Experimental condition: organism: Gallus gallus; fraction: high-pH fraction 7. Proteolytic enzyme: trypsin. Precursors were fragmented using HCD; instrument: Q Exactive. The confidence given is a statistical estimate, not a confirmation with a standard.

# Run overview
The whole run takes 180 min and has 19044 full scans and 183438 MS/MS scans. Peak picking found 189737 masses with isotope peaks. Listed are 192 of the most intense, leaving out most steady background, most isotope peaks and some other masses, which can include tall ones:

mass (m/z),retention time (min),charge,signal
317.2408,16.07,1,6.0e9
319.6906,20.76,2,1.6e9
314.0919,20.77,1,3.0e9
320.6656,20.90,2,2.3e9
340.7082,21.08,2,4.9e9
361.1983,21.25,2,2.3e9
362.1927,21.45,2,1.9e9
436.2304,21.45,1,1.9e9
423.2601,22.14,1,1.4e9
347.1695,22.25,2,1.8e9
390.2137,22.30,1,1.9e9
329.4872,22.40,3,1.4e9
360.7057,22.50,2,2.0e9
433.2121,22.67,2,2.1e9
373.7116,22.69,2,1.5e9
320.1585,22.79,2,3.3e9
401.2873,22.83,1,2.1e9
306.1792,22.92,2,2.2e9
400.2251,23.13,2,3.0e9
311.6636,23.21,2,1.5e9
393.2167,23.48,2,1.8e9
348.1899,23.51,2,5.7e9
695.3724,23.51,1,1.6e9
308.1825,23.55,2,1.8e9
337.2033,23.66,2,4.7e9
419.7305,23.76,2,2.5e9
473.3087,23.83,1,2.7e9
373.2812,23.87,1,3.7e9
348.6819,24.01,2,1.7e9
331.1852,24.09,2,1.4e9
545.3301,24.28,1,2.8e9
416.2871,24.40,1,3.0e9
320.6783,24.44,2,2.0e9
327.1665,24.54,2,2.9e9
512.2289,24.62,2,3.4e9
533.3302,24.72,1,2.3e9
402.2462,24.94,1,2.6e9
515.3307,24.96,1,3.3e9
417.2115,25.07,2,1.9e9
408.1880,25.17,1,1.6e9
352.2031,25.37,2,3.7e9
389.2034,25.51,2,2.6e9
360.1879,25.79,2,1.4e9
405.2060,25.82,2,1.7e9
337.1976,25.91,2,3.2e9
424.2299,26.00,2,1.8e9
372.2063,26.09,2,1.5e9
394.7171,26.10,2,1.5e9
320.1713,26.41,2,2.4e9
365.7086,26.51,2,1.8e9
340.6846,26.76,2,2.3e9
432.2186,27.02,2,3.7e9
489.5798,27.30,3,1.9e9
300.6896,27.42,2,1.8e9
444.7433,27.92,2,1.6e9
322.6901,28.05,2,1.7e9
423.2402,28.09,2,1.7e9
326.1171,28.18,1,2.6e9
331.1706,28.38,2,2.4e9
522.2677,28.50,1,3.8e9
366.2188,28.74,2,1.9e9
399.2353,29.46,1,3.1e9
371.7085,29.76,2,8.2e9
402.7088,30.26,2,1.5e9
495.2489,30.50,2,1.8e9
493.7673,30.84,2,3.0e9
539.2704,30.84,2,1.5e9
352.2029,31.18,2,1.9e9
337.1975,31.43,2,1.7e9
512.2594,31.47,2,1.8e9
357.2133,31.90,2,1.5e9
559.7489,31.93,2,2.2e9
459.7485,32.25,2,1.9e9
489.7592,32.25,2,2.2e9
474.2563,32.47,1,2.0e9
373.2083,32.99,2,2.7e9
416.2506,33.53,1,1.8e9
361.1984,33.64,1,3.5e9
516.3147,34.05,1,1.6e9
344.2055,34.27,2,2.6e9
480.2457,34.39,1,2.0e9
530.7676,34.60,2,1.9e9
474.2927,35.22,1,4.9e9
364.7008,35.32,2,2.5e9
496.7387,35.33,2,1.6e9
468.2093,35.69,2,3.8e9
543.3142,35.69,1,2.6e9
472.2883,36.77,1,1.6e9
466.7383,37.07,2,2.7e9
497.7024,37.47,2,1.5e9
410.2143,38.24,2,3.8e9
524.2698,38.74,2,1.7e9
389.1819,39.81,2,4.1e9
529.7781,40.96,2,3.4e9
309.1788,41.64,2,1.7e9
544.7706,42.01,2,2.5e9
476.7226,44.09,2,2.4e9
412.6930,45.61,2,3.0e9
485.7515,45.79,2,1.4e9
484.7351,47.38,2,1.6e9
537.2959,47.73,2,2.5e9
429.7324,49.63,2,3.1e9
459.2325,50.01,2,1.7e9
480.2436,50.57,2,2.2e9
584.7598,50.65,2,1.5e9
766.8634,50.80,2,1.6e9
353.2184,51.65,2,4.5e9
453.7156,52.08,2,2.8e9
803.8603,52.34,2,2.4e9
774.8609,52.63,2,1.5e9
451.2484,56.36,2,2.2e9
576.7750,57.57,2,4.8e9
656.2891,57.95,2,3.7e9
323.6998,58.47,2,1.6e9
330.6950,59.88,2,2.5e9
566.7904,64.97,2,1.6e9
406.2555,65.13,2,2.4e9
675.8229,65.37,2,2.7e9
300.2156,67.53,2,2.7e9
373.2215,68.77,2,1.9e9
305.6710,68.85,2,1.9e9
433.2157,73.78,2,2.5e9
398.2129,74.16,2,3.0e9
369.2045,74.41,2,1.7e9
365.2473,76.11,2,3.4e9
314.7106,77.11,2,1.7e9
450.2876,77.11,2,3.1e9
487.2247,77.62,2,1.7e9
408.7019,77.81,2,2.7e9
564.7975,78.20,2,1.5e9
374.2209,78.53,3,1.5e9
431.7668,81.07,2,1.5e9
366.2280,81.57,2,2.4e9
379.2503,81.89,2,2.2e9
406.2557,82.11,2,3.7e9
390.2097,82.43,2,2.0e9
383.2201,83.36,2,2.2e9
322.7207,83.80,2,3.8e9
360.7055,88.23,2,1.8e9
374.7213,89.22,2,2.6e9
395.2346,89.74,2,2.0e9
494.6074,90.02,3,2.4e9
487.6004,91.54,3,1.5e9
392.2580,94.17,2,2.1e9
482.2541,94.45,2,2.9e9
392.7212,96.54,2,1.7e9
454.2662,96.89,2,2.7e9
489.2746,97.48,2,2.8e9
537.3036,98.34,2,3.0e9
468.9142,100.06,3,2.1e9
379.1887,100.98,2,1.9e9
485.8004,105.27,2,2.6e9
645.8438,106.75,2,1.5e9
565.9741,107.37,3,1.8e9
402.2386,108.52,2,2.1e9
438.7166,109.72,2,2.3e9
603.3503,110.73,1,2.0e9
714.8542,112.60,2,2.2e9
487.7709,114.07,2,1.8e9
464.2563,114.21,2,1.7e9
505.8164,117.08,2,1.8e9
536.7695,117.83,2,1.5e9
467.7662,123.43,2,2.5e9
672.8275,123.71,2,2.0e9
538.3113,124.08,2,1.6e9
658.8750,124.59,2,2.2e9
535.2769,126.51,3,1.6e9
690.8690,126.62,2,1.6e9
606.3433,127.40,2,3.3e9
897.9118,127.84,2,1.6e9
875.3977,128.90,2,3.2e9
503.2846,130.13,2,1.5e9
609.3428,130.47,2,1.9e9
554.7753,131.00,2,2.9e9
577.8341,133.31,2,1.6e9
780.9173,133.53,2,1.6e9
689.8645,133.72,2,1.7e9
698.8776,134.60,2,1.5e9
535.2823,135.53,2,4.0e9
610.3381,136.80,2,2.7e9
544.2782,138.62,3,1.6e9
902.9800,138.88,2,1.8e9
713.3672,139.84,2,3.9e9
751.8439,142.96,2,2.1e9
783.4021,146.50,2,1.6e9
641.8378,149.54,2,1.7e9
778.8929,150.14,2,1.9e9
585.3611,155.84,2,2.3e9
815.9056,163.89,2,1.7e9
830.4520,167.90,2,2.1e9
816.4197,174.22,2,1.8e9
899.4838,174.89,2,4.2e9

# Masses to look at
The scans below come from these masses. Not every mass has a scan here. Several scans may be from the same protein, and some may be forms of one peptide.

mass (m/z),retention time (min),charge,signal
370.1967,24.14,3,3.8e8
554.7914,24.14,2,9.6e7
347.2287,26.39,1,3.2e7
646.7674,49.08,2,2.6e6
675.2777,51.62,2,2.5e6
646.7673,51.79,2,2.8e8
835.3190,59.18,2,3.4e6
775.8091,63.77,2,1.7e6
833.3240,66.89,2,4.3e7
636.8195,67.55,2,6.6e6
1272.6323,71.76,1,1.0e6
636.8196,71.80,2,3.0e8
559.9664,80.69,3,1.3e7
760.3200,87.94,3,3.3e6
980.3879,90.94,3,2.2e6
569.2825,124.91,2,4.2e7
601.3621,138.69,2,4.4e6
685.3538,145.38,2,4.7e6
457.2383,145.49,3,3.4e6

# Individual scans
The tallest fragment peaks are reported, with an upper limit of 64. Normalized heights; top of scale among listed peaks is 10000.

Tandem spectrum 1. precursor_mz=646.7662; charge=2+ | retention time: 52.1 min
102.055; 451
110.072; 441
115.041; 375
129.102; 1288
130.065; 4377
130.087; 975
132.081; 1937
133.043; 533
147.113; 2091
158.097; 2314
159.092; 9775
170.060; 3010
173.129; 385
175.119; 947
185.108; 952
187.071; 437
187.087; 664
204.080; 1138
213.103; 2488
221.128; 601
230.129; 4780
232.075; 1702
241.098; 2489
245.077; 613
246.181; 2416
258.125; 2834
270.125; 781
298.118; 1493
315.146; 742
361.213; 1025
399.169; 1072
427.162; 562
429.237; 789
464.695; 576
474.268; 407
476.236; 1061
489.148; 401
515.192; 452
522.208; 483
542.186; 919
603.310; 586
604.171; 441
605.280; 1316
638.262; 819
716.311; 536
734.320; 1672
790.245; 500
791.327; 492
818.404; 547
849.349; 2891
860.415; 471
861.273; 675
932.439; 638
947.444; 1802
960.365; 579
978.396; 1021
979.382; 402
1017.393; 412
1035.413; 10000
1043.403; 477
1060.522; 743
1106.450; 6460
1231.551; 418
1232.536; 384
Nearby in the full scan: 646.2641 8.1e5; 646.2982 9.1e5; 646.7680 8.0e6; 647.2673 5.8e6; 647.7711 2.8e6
Matched peaks: 147.11 y1; 246.18 y2; 361.21 y3; 476.24 y4; 605.28 y5; 734.32 y6; 849.35 y7; 978.40 y8; 1035.41 y9; 1106.45 y10; 258.13 b2; 315.15 b3; 129.10 y1-H2O; 130.09 y1-NH3; 716.31 y6-H2O; 1017.39 y9-H2O; 230.13 a2; 638.26 parent-NH3++; 187.07 int. GE; 245.08 int. ED; 489.15 int. DEED; 102.06 E immonium; 159.09 W immonium
Putative peptide: WAGEDEEDDVK (prob. 0.99)

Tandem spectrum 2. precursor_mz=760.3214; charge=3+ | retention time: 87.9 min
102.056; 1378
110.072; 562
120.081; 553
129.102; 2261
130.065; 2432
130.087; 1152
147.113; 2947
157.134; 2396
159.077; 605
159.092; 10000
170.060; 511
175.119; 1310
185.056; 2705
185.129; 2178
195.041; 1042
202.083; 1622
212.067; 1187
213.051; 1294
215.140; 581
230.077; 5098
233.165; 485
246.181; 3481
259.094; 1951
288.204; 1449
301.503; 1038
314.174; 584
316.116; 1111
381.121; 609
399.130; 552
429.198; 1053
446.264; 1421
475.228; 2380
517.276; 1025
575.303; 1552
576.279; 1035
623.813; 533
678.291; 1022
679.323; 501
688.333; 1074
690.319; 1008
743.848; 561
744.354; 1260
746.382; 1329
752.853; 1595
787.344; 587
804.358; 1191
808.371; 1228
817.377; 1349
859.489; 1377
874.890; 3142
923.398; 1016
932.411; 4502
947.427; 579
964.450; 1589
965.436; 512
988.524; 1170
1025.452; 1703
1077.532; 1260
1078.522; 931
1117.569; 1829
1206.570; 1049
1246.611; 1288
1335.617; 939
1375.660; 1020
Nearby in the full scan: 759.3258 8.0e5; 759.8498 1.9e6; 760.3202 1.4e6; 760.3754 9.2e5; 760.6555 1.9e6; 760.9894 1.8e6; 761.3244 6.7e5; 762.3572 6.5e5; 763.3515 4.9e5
Matched peaks: 147.11 y1; 246.18 y2; 446.26 y4; 575.30 y5; 859.49 y7; 988.52 y8; 1117.57 y9; 1246.61 y10; 623.81 y10++; 1375.66 y11; 688.33 y11++; 752.85 y12++; 817.38 y13++; 874.89 y14++; 932.41 y15++; 1025.45 y16++; 230.08 b2; 129.10 y1-H2O; 130.09 y1-NH3; 679.32 y11-H2O++; 743.85 y12-H2O++; 808.37 y13-H2O++; 923.40 y15-H2O++; 212.07 b2-H2O; 213.05 b2-NH3; 399.13 b3-NH3; 202.08 a2; 259.09 int. EE; 429.20 int. EAEV; 102.06 E immonium; 159.09 W immonium
Putative peptide: DNWDDEEEEEEVK(cam)EAEVK (prob. 0.75) or anything else (prob. 0.25)

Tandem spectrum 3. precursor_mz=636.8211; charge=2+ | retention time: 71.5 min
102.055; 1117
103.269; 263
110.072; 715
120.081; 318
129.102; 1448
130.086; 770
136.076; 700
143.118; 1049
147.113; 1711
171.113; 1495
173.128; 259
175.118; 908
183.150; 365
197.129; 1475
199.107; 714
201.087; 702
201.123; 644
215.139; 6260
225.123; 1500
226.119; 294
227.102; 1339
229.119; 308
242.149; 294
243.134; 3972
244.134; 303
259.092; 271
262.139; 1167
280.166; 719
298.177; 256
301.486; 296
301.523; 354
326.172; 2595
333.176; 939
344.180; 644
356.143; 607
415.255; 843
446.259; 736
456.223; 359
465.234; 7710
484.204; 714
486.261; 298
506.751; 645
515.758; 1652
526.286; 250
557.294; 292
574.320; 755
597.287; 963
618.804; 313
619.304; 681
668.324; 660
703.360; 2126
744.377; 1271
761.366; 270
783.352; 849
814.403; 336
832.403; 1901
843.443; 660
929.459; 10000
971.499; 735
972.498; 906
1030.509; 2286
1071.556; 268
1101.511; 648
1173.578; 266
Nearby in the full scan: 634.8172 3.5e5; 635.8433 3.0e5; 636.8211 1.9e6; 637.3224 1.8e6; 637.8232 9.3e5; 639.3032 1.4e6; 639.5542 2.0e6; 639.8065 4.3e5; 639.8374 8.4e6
Matched peaks: 147.11 y1; 262.14 y2; 333.18 y3; 446.26 y4; 574.32 y5; 703.36 y6; 832.40 y7; 929.46 y8; 465.23 y8++; 1030.51 y9; 515.76 y9++; 243.13 b2; 344.18 b3; 129.10 y1-H2O; 130.09 y1-NH3; 557.29 y5-NH3; 814.40 y7-H2O; 456.22 y8-H2O++; 506.75 y9-H2O++; 225.12 b2-H2O; 326.17 b3-H2O; 102.06 a1; 215.14 a2; 171.11 int. TP-CO; 199.11 int. TP; 227.10 int. PE; 242.15 int. QL; 259.09 int. EE; 356.14 int. PEE; 484.20 int. PEEQ; 597.29 int. PEEQL; 668.32 int. PEEQLA
Putative peptide: ELTPEEQLADK (prob. 0.99)

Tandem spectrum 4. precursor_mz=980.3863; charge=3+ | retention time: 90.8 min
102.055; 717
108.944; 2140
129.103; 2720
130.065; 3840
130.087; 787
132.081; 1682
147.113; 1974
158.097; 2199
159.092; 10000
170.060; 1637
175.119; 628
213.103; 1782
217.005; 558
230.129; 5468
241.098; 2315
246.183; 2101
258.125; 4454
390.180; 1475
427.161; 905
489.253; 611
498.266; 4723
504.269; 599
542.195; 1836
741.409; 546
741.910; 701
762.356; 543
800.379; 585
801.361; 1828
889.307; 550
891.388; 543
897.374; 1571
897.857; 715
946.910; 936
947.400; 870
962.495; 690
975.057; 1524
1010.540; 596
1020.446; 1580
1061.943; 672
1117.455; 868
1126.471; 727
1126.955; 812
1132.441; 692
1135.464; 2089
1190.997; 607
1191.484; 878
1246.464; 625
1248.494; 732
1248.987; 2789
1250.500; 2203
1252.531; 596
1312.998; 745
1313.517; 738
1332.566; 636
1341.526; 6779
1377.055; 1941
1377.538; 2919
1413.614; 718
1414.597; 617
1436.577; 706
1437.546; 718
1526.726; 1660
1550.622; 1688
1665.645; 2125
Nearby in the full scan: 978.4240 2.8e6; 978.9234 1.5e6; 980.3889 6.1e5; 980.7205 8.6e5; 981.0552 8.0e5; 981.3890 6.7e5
Against scan 1, the neutral mass is about 1646.62 Da heavier. Shared peaks include scan 1's b2, y1 and y2.
Matched peaks: 147.11 y1; 246.18 y2; 504.27 y4; 762.36 y6; 1020.45 y8; 1135.46 y9; 1250.50 y10; 1436.58 y11; 1550.62 y12; 1665.65 y13; 897.37 y14++; 946.91 y15++; 1061.94 y17++; 1126.47 y18++; 1248.49 y20++; 1341.53 y22++; 1377.06 y23++; 258.13 b2; 129.10 y1-H2O; 130.09 y1-NH3; 1117.46 y9-H2O; 230.13 a2; 102.06 E immonium; 159.09 W immonium
Putative peptide: WAGEDEEDDVKDNWDDEEEEEEVK (prob. 0.99)

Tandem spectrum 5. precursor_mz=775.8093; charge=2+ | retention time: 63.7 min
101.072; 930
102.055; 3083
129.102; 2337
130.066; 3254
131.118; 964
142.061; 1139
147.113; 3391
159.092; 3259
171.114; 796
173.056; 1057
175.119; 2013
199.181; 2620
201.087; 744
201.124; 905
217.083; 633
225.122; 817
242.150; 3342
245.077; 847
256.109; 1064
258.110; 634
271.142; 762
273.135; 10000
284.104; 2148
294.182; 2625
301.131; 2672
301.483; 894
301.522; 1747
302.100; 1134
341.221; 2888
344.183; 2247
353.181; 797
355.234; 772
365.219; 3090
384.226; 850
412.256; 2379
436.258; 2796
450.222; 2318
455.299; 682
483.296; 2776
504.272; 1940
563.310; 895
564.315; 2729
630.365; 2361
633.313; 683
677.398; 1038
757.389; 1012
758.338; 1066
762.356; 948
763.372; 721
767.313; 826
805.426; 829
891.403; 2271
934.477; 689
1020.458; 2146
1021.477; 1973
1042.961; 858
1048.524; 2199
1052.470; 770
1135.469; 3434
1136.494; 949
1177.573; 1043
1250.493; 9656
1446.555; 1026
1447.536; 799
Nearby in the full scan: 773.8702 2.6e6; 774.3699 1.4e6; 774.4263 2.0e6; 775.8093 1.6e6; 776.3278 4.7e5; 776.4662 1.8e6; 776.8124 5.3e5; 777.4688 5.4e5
Compared with scan 4, this peptide measures about 1388.53 Da lighter. The peaks in common include scan 4's y1, y4, y6, y9 and y10.
Matched peaks: 147.11 y1; 504.27 y4; 633.31 y5; 762.36 y6; 891.40 y7; 1135.47 y9; 1250.49 y10; 301.13 b2; 129.10 y1-H2O; 284.10 b2-NH3; 273.14 a2; 767.31 parent-NH3++; 102.06 E immonium; 159.09 W immonium
Putative peptide: NWDDEEEEEEVK (prob. 0.99)

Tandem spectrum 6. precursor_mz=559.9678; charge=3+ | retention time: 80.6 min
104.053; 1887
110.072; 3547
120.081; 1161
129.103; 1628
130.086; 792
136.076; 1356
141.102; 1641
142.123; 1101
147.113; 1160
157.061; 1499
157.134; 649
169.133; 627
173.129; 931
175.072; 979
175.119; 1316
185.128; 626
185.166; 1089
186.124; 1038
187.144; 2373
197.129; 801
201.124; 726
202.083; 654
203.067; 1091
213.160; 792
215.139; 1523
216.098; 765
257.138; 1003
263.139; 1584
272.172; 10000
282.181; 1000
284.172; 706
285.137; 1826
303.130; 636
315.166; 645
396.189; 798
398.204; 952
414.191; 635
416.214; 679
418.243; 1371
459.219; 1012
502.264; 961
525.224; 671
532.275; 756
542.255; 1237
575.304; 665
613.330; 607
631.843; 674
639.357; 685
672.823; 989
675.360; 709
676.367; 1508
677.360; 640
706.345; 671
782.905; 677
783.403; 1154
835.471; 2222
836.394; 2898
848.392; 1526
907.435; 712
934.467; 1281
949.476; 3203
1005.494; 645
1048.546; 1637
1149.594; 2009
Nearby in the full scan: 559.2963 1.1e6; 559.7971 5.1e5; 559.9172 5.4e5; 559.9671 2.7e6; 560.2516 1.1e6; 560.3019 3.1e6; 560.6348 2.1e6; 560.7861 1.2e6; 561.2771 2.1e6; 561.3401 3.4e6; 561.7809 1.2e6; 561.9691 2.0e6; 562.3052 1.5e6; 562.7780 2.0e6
Matched peaks: 147.11 y1; 676.37 y5; 836.39 y6; 949.48 y7; 1048.55 y8; 1149.59 y9; 575.30 y9++; 631.84 y10++; 675.36 y11++; 782.91 y13++; 215.14 b2; 416.21 b4; 129.10 y1-H2O; 130.09 y1-NH3; 197.13 b2-H2O; 398.20 b4-H2O; 187.14 a2; 303.13 int. TNS; 315.17 int. NSL; 783.40 y13++ isotope
Putative peptide: ITNSLTVLC(cam)SEK(cam)QK (prob. 0.50) or ITNSLTVLC(cam)SE(cam)KQK (prob. 0.05) or anything else (prob. 0.45)
Same sequence; the site is what is uncertain.

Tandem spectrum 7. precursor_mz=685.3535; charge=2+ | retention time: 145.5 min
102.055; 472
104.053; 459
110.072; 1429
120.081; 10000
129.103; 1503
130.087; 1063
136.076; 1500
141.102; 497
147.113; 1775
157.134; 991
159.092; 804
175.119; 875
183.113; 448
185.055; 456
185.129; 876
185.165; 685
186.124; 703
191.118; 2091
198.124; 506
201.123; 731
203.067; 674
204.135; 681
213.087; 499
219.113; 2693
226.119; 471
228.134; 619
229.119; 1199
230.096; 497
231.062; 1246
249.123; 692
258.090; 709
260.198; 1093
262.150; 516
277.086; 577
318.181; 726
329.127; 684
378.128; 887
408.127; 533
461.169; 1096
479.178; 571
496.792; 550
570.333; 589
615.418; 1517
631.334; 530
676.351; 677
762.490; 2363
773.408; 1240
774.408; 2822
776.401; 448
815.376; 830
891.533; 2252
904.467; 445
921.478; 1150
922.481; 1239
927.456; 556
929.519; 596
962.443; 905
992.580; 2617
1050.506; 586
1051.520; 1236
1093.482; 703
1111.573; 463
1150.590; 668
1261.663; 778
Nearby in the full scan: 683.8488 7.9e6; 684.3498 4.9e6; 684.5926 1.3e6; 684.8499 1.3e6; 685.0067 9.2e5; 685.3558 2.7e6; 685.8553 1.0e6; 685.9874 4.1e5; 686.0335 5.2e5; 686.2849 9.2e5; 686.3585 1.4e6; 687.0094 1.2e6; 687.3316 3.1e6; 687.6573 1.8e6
Matched peaks: 147.11 y1; 260.20 y2; 615.42 y5; 762.49 y6; 891.53 y7; 992.58 y8; 496.79 y8++; 570.33 y9++; 231.06 b2; 378.13 b3; 479.18 b4; 129.10 y1-H2O; 130.09 y1-NH3; 461.17 b4-H2O; 1093.48 b9-NH3; 203.07 a2; 676.35 parent-H2O++; 249.12 int. FT; 102.06 E immonium; 120.08 F immonium
Putative peptide: DDFTEFGK(cam)LLK (prob. 0.70) or anything else (prob. 0.30)

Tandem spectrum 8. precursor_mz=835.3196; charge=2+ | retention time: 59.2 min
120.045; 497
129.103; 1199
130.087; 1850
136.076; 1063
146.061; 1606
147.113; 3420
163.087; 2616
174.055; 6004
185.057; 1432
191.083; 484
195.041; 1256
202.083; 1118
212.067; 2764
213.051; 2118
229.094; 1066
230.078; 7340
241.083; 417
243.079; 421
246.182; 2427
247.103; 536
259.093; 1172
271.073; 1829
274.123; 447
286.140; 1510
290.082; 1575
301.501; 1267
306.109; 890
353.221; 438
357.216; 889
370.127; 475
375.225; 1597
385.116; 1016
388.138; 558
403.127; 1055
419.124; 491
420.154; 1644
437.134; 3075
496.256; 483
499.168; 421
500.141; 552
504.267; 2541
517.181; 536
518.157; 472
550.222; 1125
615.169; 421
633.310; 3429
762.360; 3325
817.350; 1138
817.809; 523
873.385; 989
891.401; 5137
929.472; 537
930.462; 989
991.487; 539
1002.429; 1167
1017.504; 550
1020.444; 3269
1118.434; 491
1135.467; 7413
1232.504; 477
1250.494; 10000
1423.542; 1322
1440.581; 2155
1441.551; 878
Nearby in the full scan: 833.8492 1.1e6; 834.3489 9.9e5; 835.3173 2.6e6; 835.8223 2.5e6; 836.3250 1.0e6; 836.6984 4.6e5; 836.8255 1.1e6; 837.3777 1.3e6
Relative to scan 5, the neutral mass is about 119.02 Da heavier. The peaks in common include that scan's y1, y4, y5, y6, y7, y9 and y10. Moved by the same mass: scan 5's b2 to 420.15 (b3 here).
Matched peaks: 147.11 y1; 246.18 y2; 375.23 y3; 504.27 y4; 633.31 y5; 762.36 y6; 891.40 y7; 1020.44 y8; 1135.47 y9; 1250.49 y10; 1440.58 y11; 230.08 b2; 420.15 b3; 129.10 y1-H2O; 130.09 y1-NH3; 357.22 y3-H2O; 873.39 y7-H2O; 1002.43 y8-H2O; 1118.43 y9-NH3; 1423.54 y11-NH3; 212.07 b2-H2O; 213.05 b2-NH3; 403.13 b3-NH3; 518.16 b4-NH3; 202.08 a2; 241.08 int. EE-H2O; 259.09 int. EE; 306.11 int. W(kyn)D; 370.13 int. EEE-H2O; 388.14 int. EEE; 517.18 int. EEEE
Putative peptide: DNW(kyn)DDEEEEEEVK (prob. 0.90)

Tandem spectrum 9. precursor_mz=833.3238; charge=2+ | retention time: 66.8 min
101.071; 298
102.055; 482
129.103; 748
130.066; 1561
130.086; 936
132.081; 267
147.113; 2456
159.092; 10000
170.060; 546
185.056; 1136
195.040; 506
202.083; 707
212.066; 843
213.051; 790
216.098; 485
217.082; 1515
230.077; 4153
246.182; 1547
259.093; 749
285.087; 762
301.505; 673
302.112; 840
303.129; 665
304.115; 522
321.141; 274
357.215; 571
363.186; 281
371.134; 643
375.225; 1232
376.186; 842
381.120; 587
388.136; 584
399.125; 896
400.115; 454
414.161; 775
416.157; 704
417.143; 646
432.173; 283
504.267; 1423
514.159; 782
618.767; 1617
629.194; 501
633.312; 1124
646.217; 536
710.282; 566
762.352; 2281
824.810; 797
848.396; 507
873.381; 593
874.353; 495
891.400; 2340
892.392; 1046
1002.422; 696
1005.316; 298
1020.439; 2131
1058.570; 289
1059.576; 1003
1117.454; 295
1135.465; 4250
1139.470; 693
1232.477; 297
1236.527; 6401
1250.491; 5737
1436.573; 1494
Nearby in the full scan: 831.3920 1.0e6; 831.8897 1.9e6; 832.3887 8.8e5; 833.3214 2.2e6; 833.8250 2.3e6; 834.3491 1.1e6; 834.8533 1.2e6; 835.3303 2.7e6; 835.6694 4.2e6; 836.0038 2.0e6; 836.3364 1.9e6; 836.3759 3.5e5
Relative to scan 8, the neutral mass is about 3.99 Da lighter. Shared peaks include that scan's y3, y4, y5, y6, y7, y8, y9 and y10. Shifted by that mass: scan 8's b3 to 416.16, y11 to 1436.57.
Matched peaks: 147.11 y1; 246.18 y2; 375.23 y3; 504.27 y4; 633.31 y5; 762.35 y6; 891.40 y7; 1020.44 y8; 1135.47 y9; 1250.49 y10; 1436.57 y11; 230.08 b2; 416.16 b3; 646.22 b5; 129.10 y1-H2O; 130.09 y1-NH3; 357.22 y3-H2O; 873.38 y7-H2O; 1002.42 y8-H2O; 1117.45 y9-H2O; 1232.48 y10-H2O; 710.28 y11-NH3++; 212.07 b2-H2O; 213.05 b2-NH3; 514.16 b4-NH3; 202.08 a2; 824.81 parent-NH3++; 259.09 int. EE; 302.11 int. WD; 388.14 int. EEE; 417.14 int. WDD; 102.06 E immonium; 159.09 W immonium
Putative peptide: DNWDDEEEEEEVK (prob. 0.99)

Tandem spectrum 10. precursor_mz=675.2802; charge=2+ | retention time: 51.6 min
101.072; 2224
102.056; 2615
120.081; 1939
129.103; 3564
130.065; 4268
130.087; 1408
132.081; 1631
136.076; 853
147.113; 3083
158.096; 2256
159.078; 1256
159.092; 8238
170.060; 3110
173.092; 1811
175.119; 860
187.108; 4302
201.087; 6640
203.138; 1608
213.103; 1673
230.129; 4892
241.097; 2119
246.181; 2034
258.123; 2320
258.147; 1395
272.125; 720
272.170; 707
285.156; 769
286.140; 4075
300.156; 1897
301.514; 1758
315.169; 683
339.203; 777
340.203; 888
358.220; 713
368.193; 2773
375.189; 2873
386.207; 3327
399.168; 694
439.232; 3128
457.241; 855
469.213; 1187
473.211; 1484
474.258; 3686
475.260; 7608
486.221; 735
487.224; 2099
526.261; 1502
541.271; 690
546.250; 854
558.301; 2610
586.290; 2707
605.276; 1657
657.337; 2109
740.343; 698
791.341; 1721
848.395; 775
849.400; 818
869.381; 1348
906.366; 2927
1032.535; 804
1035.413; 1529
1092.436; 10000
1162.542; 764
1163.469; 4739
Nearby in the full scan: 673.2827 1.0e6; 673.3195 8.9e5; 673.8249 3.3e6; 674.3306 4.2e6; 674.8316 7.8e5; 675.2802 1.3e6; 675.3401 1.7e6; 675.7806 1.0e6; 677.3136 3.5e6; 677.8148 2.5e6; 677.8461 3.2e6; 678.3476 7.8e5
Relative to scan 1, this peptide measures about 57.03 Da heavier. The peaks in common include that scan's b2, y1, y2 and y5. Shifted by that mass: scan 1's y6 to 791.34, y7 to 906.37, y8 to 1035.41, y9 to 1092.44, y10 to 1163.47.
Matched peaks: 147.11 y1; 246.18 y2; 605.28 y5; 791.34 y6; 906.37 y7; 1035.41 y8; 1092.44 y9; 1163.47 y10; 258.12 b2; 129.10 y1-H2O; 130.09 y1-NH3; 230.13 a2; 102.06 E immonium; 159.09 W immonium
Putative peptide: WAGEDE(cam)EDDVK (prob. 0.65) or anything else (prob. 0.35)

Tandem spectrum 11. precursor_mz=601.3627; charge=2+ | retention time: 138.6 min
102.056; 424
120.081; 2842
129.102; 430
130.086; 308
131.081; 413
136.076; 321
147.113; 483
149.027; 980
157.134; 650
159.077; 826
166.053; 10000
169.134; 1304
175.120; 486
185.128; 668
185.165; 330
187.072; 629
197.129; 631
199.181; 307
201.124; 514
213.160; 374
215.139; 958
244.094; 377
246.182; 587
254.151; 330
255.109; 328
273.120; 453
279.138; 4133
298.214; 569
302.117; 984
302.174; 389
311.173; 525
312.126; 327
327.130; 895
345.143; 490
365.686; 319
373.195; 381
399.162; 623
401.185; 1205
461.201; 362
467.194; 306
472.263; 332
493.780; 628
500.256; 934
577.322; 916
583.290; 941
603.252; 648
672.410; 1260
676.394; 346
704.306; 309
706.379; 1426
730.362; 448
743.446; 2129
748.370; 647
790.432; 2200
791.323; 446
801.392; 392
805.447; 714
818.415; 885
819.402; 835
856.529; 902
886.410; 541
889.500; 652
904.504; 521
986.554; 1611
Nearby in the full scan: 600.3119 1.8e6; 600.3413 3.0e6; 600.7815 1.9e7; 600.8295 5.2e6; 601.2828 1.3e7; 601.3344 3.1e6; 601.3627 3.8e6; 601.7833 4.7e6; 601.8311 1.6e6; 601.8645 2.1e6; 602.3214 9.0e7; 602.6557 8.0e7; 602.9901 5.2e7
Matched peaks: 147.11 y1; 246.18 y2; 706.38 y6; 805.45 y7; 904.50 y8; 185.13 b2; 298.21 b3; 129.10 y1-H2O; 130.09 y1-NH3; 157.13 a2; 102.06 E immonium; 136.08 Y immonium
Putative peptide: ALIVVPYAEVK (prob. 0.90)

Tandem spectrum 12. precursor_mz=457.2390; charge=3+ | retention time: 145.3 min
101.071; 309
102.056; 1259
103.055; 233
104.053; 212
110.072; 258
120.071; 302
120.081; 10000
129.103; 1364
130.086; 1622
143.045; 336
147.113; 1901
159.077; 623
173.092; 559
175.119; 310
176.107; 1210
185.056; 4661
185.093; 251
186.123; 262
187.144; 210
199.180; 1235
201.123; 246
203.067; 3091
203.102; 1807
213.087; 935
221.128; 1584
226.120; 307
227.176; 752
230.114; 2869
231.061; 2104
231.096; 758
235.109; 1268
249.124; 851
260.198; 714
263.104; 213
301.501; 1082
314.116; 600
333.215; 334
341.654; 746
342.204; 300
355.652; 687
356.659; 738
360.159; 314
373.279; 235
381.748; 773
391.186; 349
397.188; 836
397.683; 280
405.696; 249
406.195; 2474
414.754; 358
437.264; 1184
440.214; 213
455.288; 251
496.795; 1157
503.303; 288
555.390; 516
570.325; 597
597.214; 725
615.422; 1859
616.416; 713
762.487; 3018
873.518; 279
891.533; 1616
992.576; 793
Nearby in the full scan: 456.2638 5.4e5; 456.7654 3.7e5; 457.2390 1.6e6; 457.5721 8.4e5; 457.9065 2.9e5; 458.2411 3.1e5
Matched peaks: 147.11 y1; 260.20 y2; 373.28 y3; 187.14 y3++; 615.42 y5; 762.49 y6; 381.75 y6++; 891.53 y7; 992.58 y8; 496.80 y8++; 570.33 y9++; 231.06 b2; 129.10 y1-H2O; 130.09 y1-NH3; 873.52 y7-H2O; 437.26 y7-H2O++; 203.07 a2; 199.18 int. LL-CO; 203.10 int. TE-CO; 213.09 int. TE-H2O; 221.13 int. FT-CO; 227.18 int. LL; 231.10 int. TE; 235.11 int. DF-CO; 249.12 int. FT; 263.10 int. DF; 102.06 E immonium; 120.08 F immonium
Putative peptide: DDFTEFGK(cam)LLK (prob. 0.75) or anything else (prob. 0.25)

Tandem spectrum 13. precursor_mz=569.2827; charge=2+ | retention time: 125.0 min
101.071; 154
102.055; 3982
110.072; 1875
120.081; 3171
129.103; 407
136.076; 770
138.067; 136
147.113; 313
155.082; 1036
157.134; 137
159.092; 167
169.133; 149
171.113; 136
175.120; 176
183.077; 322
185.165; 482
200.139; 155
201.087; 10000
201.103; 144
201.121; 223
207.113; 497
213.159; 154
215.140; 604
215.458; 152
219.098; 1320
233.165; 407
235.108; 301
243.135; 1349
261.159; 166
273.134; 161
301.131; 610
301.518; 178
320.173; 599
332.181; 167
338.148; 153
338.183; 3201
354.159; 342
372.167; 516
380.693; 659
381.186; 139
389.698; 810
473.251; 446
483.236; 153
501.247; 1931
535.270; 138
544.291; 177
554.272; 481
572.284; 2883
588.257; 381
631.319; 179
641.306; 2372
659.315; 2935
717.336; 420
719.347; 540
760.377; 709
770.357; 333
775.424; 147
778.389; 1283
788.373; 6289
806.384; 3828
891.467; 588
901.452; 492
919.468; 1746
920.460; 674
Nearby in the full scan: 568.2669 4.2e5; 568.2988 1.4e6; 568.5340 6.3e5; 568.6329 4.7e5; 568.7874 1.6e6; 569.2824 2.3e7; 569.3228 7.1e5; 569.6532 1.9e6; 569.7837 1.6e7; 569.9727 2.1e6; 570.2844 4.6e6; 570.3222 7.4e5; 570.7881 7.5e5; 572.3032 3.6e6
Matched peaks: 219.10 y2; 332.18 y3; 201.12 b2; 338.18 b3; 501.25 b4; 572.28 b5; 659.32 b6; 806.38 b7; 919.47 b8; 201.09 y2-H2O; 320.17 b3-H2O; 483.24 b4-H2O; 554.27 b5-H2O; 641.31 b6-H2O; 788.37 b7-H2O; 901.45 b8-H2O; 473.25 a4; 544.29 a5; 631.32 a6; 778.39 a7; 207.11 int. YA-CO; 215.14 int. LE-CO; 233.17 int. FL-CO; 235.11 int. YA; 243.14 int. LE; 261.16 int. FL; 273.13 int. HY-CO; 301.13 int. HY; 372.17 int. HYA; 102.06 E immonium; 110.07 H immonium; 120.08 F immonium; 136.08 Y immonium
Putative peptide: SLHYASFLEA (prob. 0.99)

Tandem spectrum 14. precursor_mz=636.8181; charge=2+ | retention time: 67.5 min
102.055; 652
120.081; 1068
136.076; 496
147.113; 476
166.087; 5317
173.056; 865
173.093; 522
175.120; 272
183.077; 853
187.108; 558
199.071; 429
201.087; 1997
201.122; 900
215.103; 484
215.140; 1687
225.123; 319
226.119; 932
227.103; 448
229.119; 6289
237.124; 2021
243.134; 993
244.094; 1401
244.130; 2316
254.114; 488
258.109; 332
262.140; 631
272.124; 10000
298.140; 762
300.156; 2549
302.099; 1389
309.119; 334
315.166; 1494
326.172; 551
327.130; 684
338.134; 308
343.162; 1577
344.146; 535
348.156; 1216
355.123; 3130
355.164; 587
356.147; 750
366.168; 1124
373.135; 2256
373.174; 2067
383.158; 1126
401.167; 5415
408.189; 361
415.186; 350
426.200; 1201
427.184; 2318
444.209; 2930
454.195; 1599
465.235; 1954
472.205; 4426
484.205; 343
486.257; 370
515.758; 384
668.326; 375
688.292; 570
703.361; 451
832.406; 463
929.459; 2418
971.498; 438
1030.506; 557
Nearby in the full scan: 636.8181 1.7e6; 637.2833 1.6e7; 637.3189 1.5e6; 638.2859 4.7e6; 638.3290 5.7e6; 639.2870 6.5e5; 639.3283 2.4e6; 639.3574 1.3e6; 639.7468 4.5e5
The same precursor as scan 3, but 4 min earlier. The peaks in common include that scan's y1, y2, y6, y7, y8, y8++, y9 and y9++.
Matched peaks: 147.11 y1; 262.14 y2; 703.36 y6; 832.41 y7; 929.46 y8; 465.24 y8++; 1030.51 y9; 515.76 y9++; 243.13 b2; 244.13 y2-H2O; 315.17 y3-H2O; 408.19 y7-NH3++; 225.12 b2-H2O; 326.17 b3-H2O; 102.06 a1; 215.14 a2
Putative peptide: ELTPEEQLADK (prob. 0.99)

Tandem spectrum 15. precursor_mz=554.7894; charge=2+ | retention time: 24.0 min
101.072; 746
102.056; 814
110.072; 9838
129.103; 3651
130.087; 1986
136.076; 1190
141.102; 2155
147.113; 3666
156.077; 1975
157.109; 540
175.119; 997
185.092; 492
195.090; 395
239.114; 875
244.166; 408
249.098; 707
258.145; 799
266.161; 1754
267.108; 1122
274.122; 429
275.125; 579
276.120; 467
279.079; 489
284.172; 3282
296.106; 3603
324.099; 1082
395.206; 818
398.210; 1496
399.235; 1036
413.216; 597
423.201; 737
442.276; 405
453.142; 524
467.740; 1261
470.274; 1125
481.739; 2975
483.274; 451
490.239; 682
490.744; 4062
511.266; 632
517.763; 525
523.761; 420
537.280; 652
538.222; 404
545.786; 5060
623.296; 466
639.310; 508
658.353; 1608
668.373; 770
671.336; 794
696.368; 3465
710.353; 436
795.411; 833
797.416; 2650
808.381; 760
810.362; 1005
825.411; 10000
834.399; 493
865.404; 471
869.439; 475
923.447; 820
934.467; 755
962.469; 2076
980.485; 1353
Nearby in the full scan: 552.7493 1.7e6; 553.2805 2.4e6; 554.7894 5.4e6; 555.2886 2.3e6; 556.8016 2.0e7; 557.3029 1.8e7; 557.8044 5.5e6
Matched peaks: 147.11 y1; 284.17 y2; 413.22 y3; 639.31 y5; 710.35 y6; 399.24 b3; 470.27 b4; 696.37 b6; 825.41 b7; 962.47 b8; 481.74 b8++; 129.10 y1-H2O; 130.09 y1-NH3; 266.16 y2-H2O; 395.21 y3-H2O; 934.47 y8-H2O; 467.74 y8-H2O++; 808.38 b7-NH3; 442.28 a4; 668.37 a6; 797.42 a7; 545.79 parent-H2O++; 239.11 int. EH-CO; 249.10 int. EH-H2O; 267.11 int. EH; 102.06 E immonium; 110.07 H immonium
Putative peptide: RLEAPEEHK (prob. 0.99)

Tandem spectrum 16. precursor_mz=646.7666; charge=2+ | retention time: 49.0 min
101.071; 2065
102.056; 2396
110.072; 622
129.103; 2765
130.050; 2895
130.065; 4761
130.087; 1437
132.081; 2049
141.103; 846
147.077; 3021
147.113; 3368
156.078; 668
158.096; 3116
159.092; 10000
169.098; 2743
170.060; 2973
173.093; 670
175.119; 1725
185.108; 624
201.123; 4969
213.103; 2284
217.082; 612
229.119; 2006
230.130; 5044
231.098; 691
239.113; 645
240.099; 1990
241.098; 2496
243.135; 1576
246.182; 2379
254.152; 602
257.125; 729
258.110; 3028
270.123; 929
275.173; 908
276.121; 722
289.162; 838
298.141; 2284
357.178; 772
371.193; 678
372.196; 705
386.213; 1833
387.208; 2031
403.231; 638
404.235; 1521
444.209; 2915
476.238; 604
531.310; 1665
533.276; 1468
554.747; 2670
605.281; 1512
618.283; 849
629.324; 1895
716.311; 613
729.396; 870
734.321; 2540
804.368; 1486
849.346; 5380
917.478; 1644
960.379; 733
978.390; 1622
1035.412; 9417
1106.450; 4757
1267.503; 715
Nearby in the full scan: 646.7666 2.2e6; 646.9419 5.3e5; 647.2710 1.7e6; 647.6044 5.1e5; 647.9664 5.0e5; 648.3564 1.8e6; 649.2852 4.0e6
Same precursor as scan 1, but 3 min earlier. The peaks in common include that scan's y2, y4, y5, y6, y7, y8, y9 and y10.
Matched peaks: 147.11 y1; 246.18 y2; 476.24 y4; 605.28 y5; 734.32 y6; 849.35 y7; 978.39 y8; 1035.41 y9; 1106.45 y10; 129.10 y1-H2O; 130.09 y1-NH3; 716.31 y6-H2O; 960.38 y8-H2O; 230.13 a2; 240.10 int. AGE-H2O; 258.11 int. AGE; 102.06 E immonium; 159.09 W immonium
Putative peptide: WAGEDEEDDVK (prob. 0.99)

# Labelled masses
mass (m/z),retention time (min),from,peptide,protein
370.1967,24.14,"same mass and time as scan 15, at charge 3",RLEAPEEHK,EIF3J
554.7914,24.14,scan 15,RLEAPEEHK,EIF3J
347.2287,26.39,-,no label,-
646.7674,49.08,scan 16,WAGEDEEDDVK,EIF3J
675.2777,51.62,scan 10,WAGEDE(cam)EDDVK (uncertain),"EIF3J, if the peptide is right"
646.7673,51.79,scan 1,WAGEDEEDDVK,EIF3J
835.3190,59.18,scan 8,DNW(kyn)DDEEEEEEVK,EIF3J
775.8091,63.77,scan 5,NWDDEEEEEEVK,EIF3J
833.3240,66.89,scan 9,DNWDDEEEEEEVK,EIF3J
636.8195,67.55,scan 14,ELTPEEQLADK,EIF3J
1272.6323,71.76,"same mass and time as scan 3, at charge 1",ELTPEEQLADK,EIF3J
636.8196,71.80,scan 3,ELTPEEQLADK,EIF3J
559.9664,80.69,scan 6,ITNSLTVLC(cam)SEK(cam)QK (uncertain),"EIF3J (or a close relative), if the peptide is right"
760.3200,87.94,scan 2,DNWDDEEEEEEVK(cam)EAEVK (uncertain),"EIF3J, if the peptide is right"
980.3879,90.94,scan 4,WAGEDEEDDVKDNWDDEEEEEEVK,EIF3J
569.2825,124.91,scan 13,SLHYASFLEA,EIF3J
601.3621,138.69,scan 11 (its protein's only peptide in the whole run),ALIVVPYAEVK,SRSF11 (rests on one peptide)
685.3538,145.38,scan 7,DDFTEFGK(cam)LLK (uncertain),"EIF3J (or a close relative), if the peptide is right"
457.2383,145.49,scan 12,DDFTEFGK(cam)LLK (uncertain),"EIF3J (or a close relative), if the peptide is right"

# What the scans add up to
- Scans 1, 3, 4, 5, 8, 9, 13, 14, 15 and 16: 7 peptides of Eukaryotic translation initiation factor 3 subunit J (EIF3J, Q5ZKA4). These scans cover residues 33-56, 93-112 and 167-176 of its 252 residues. Scans 2, 6, 7, 10 and 12 may belong here too.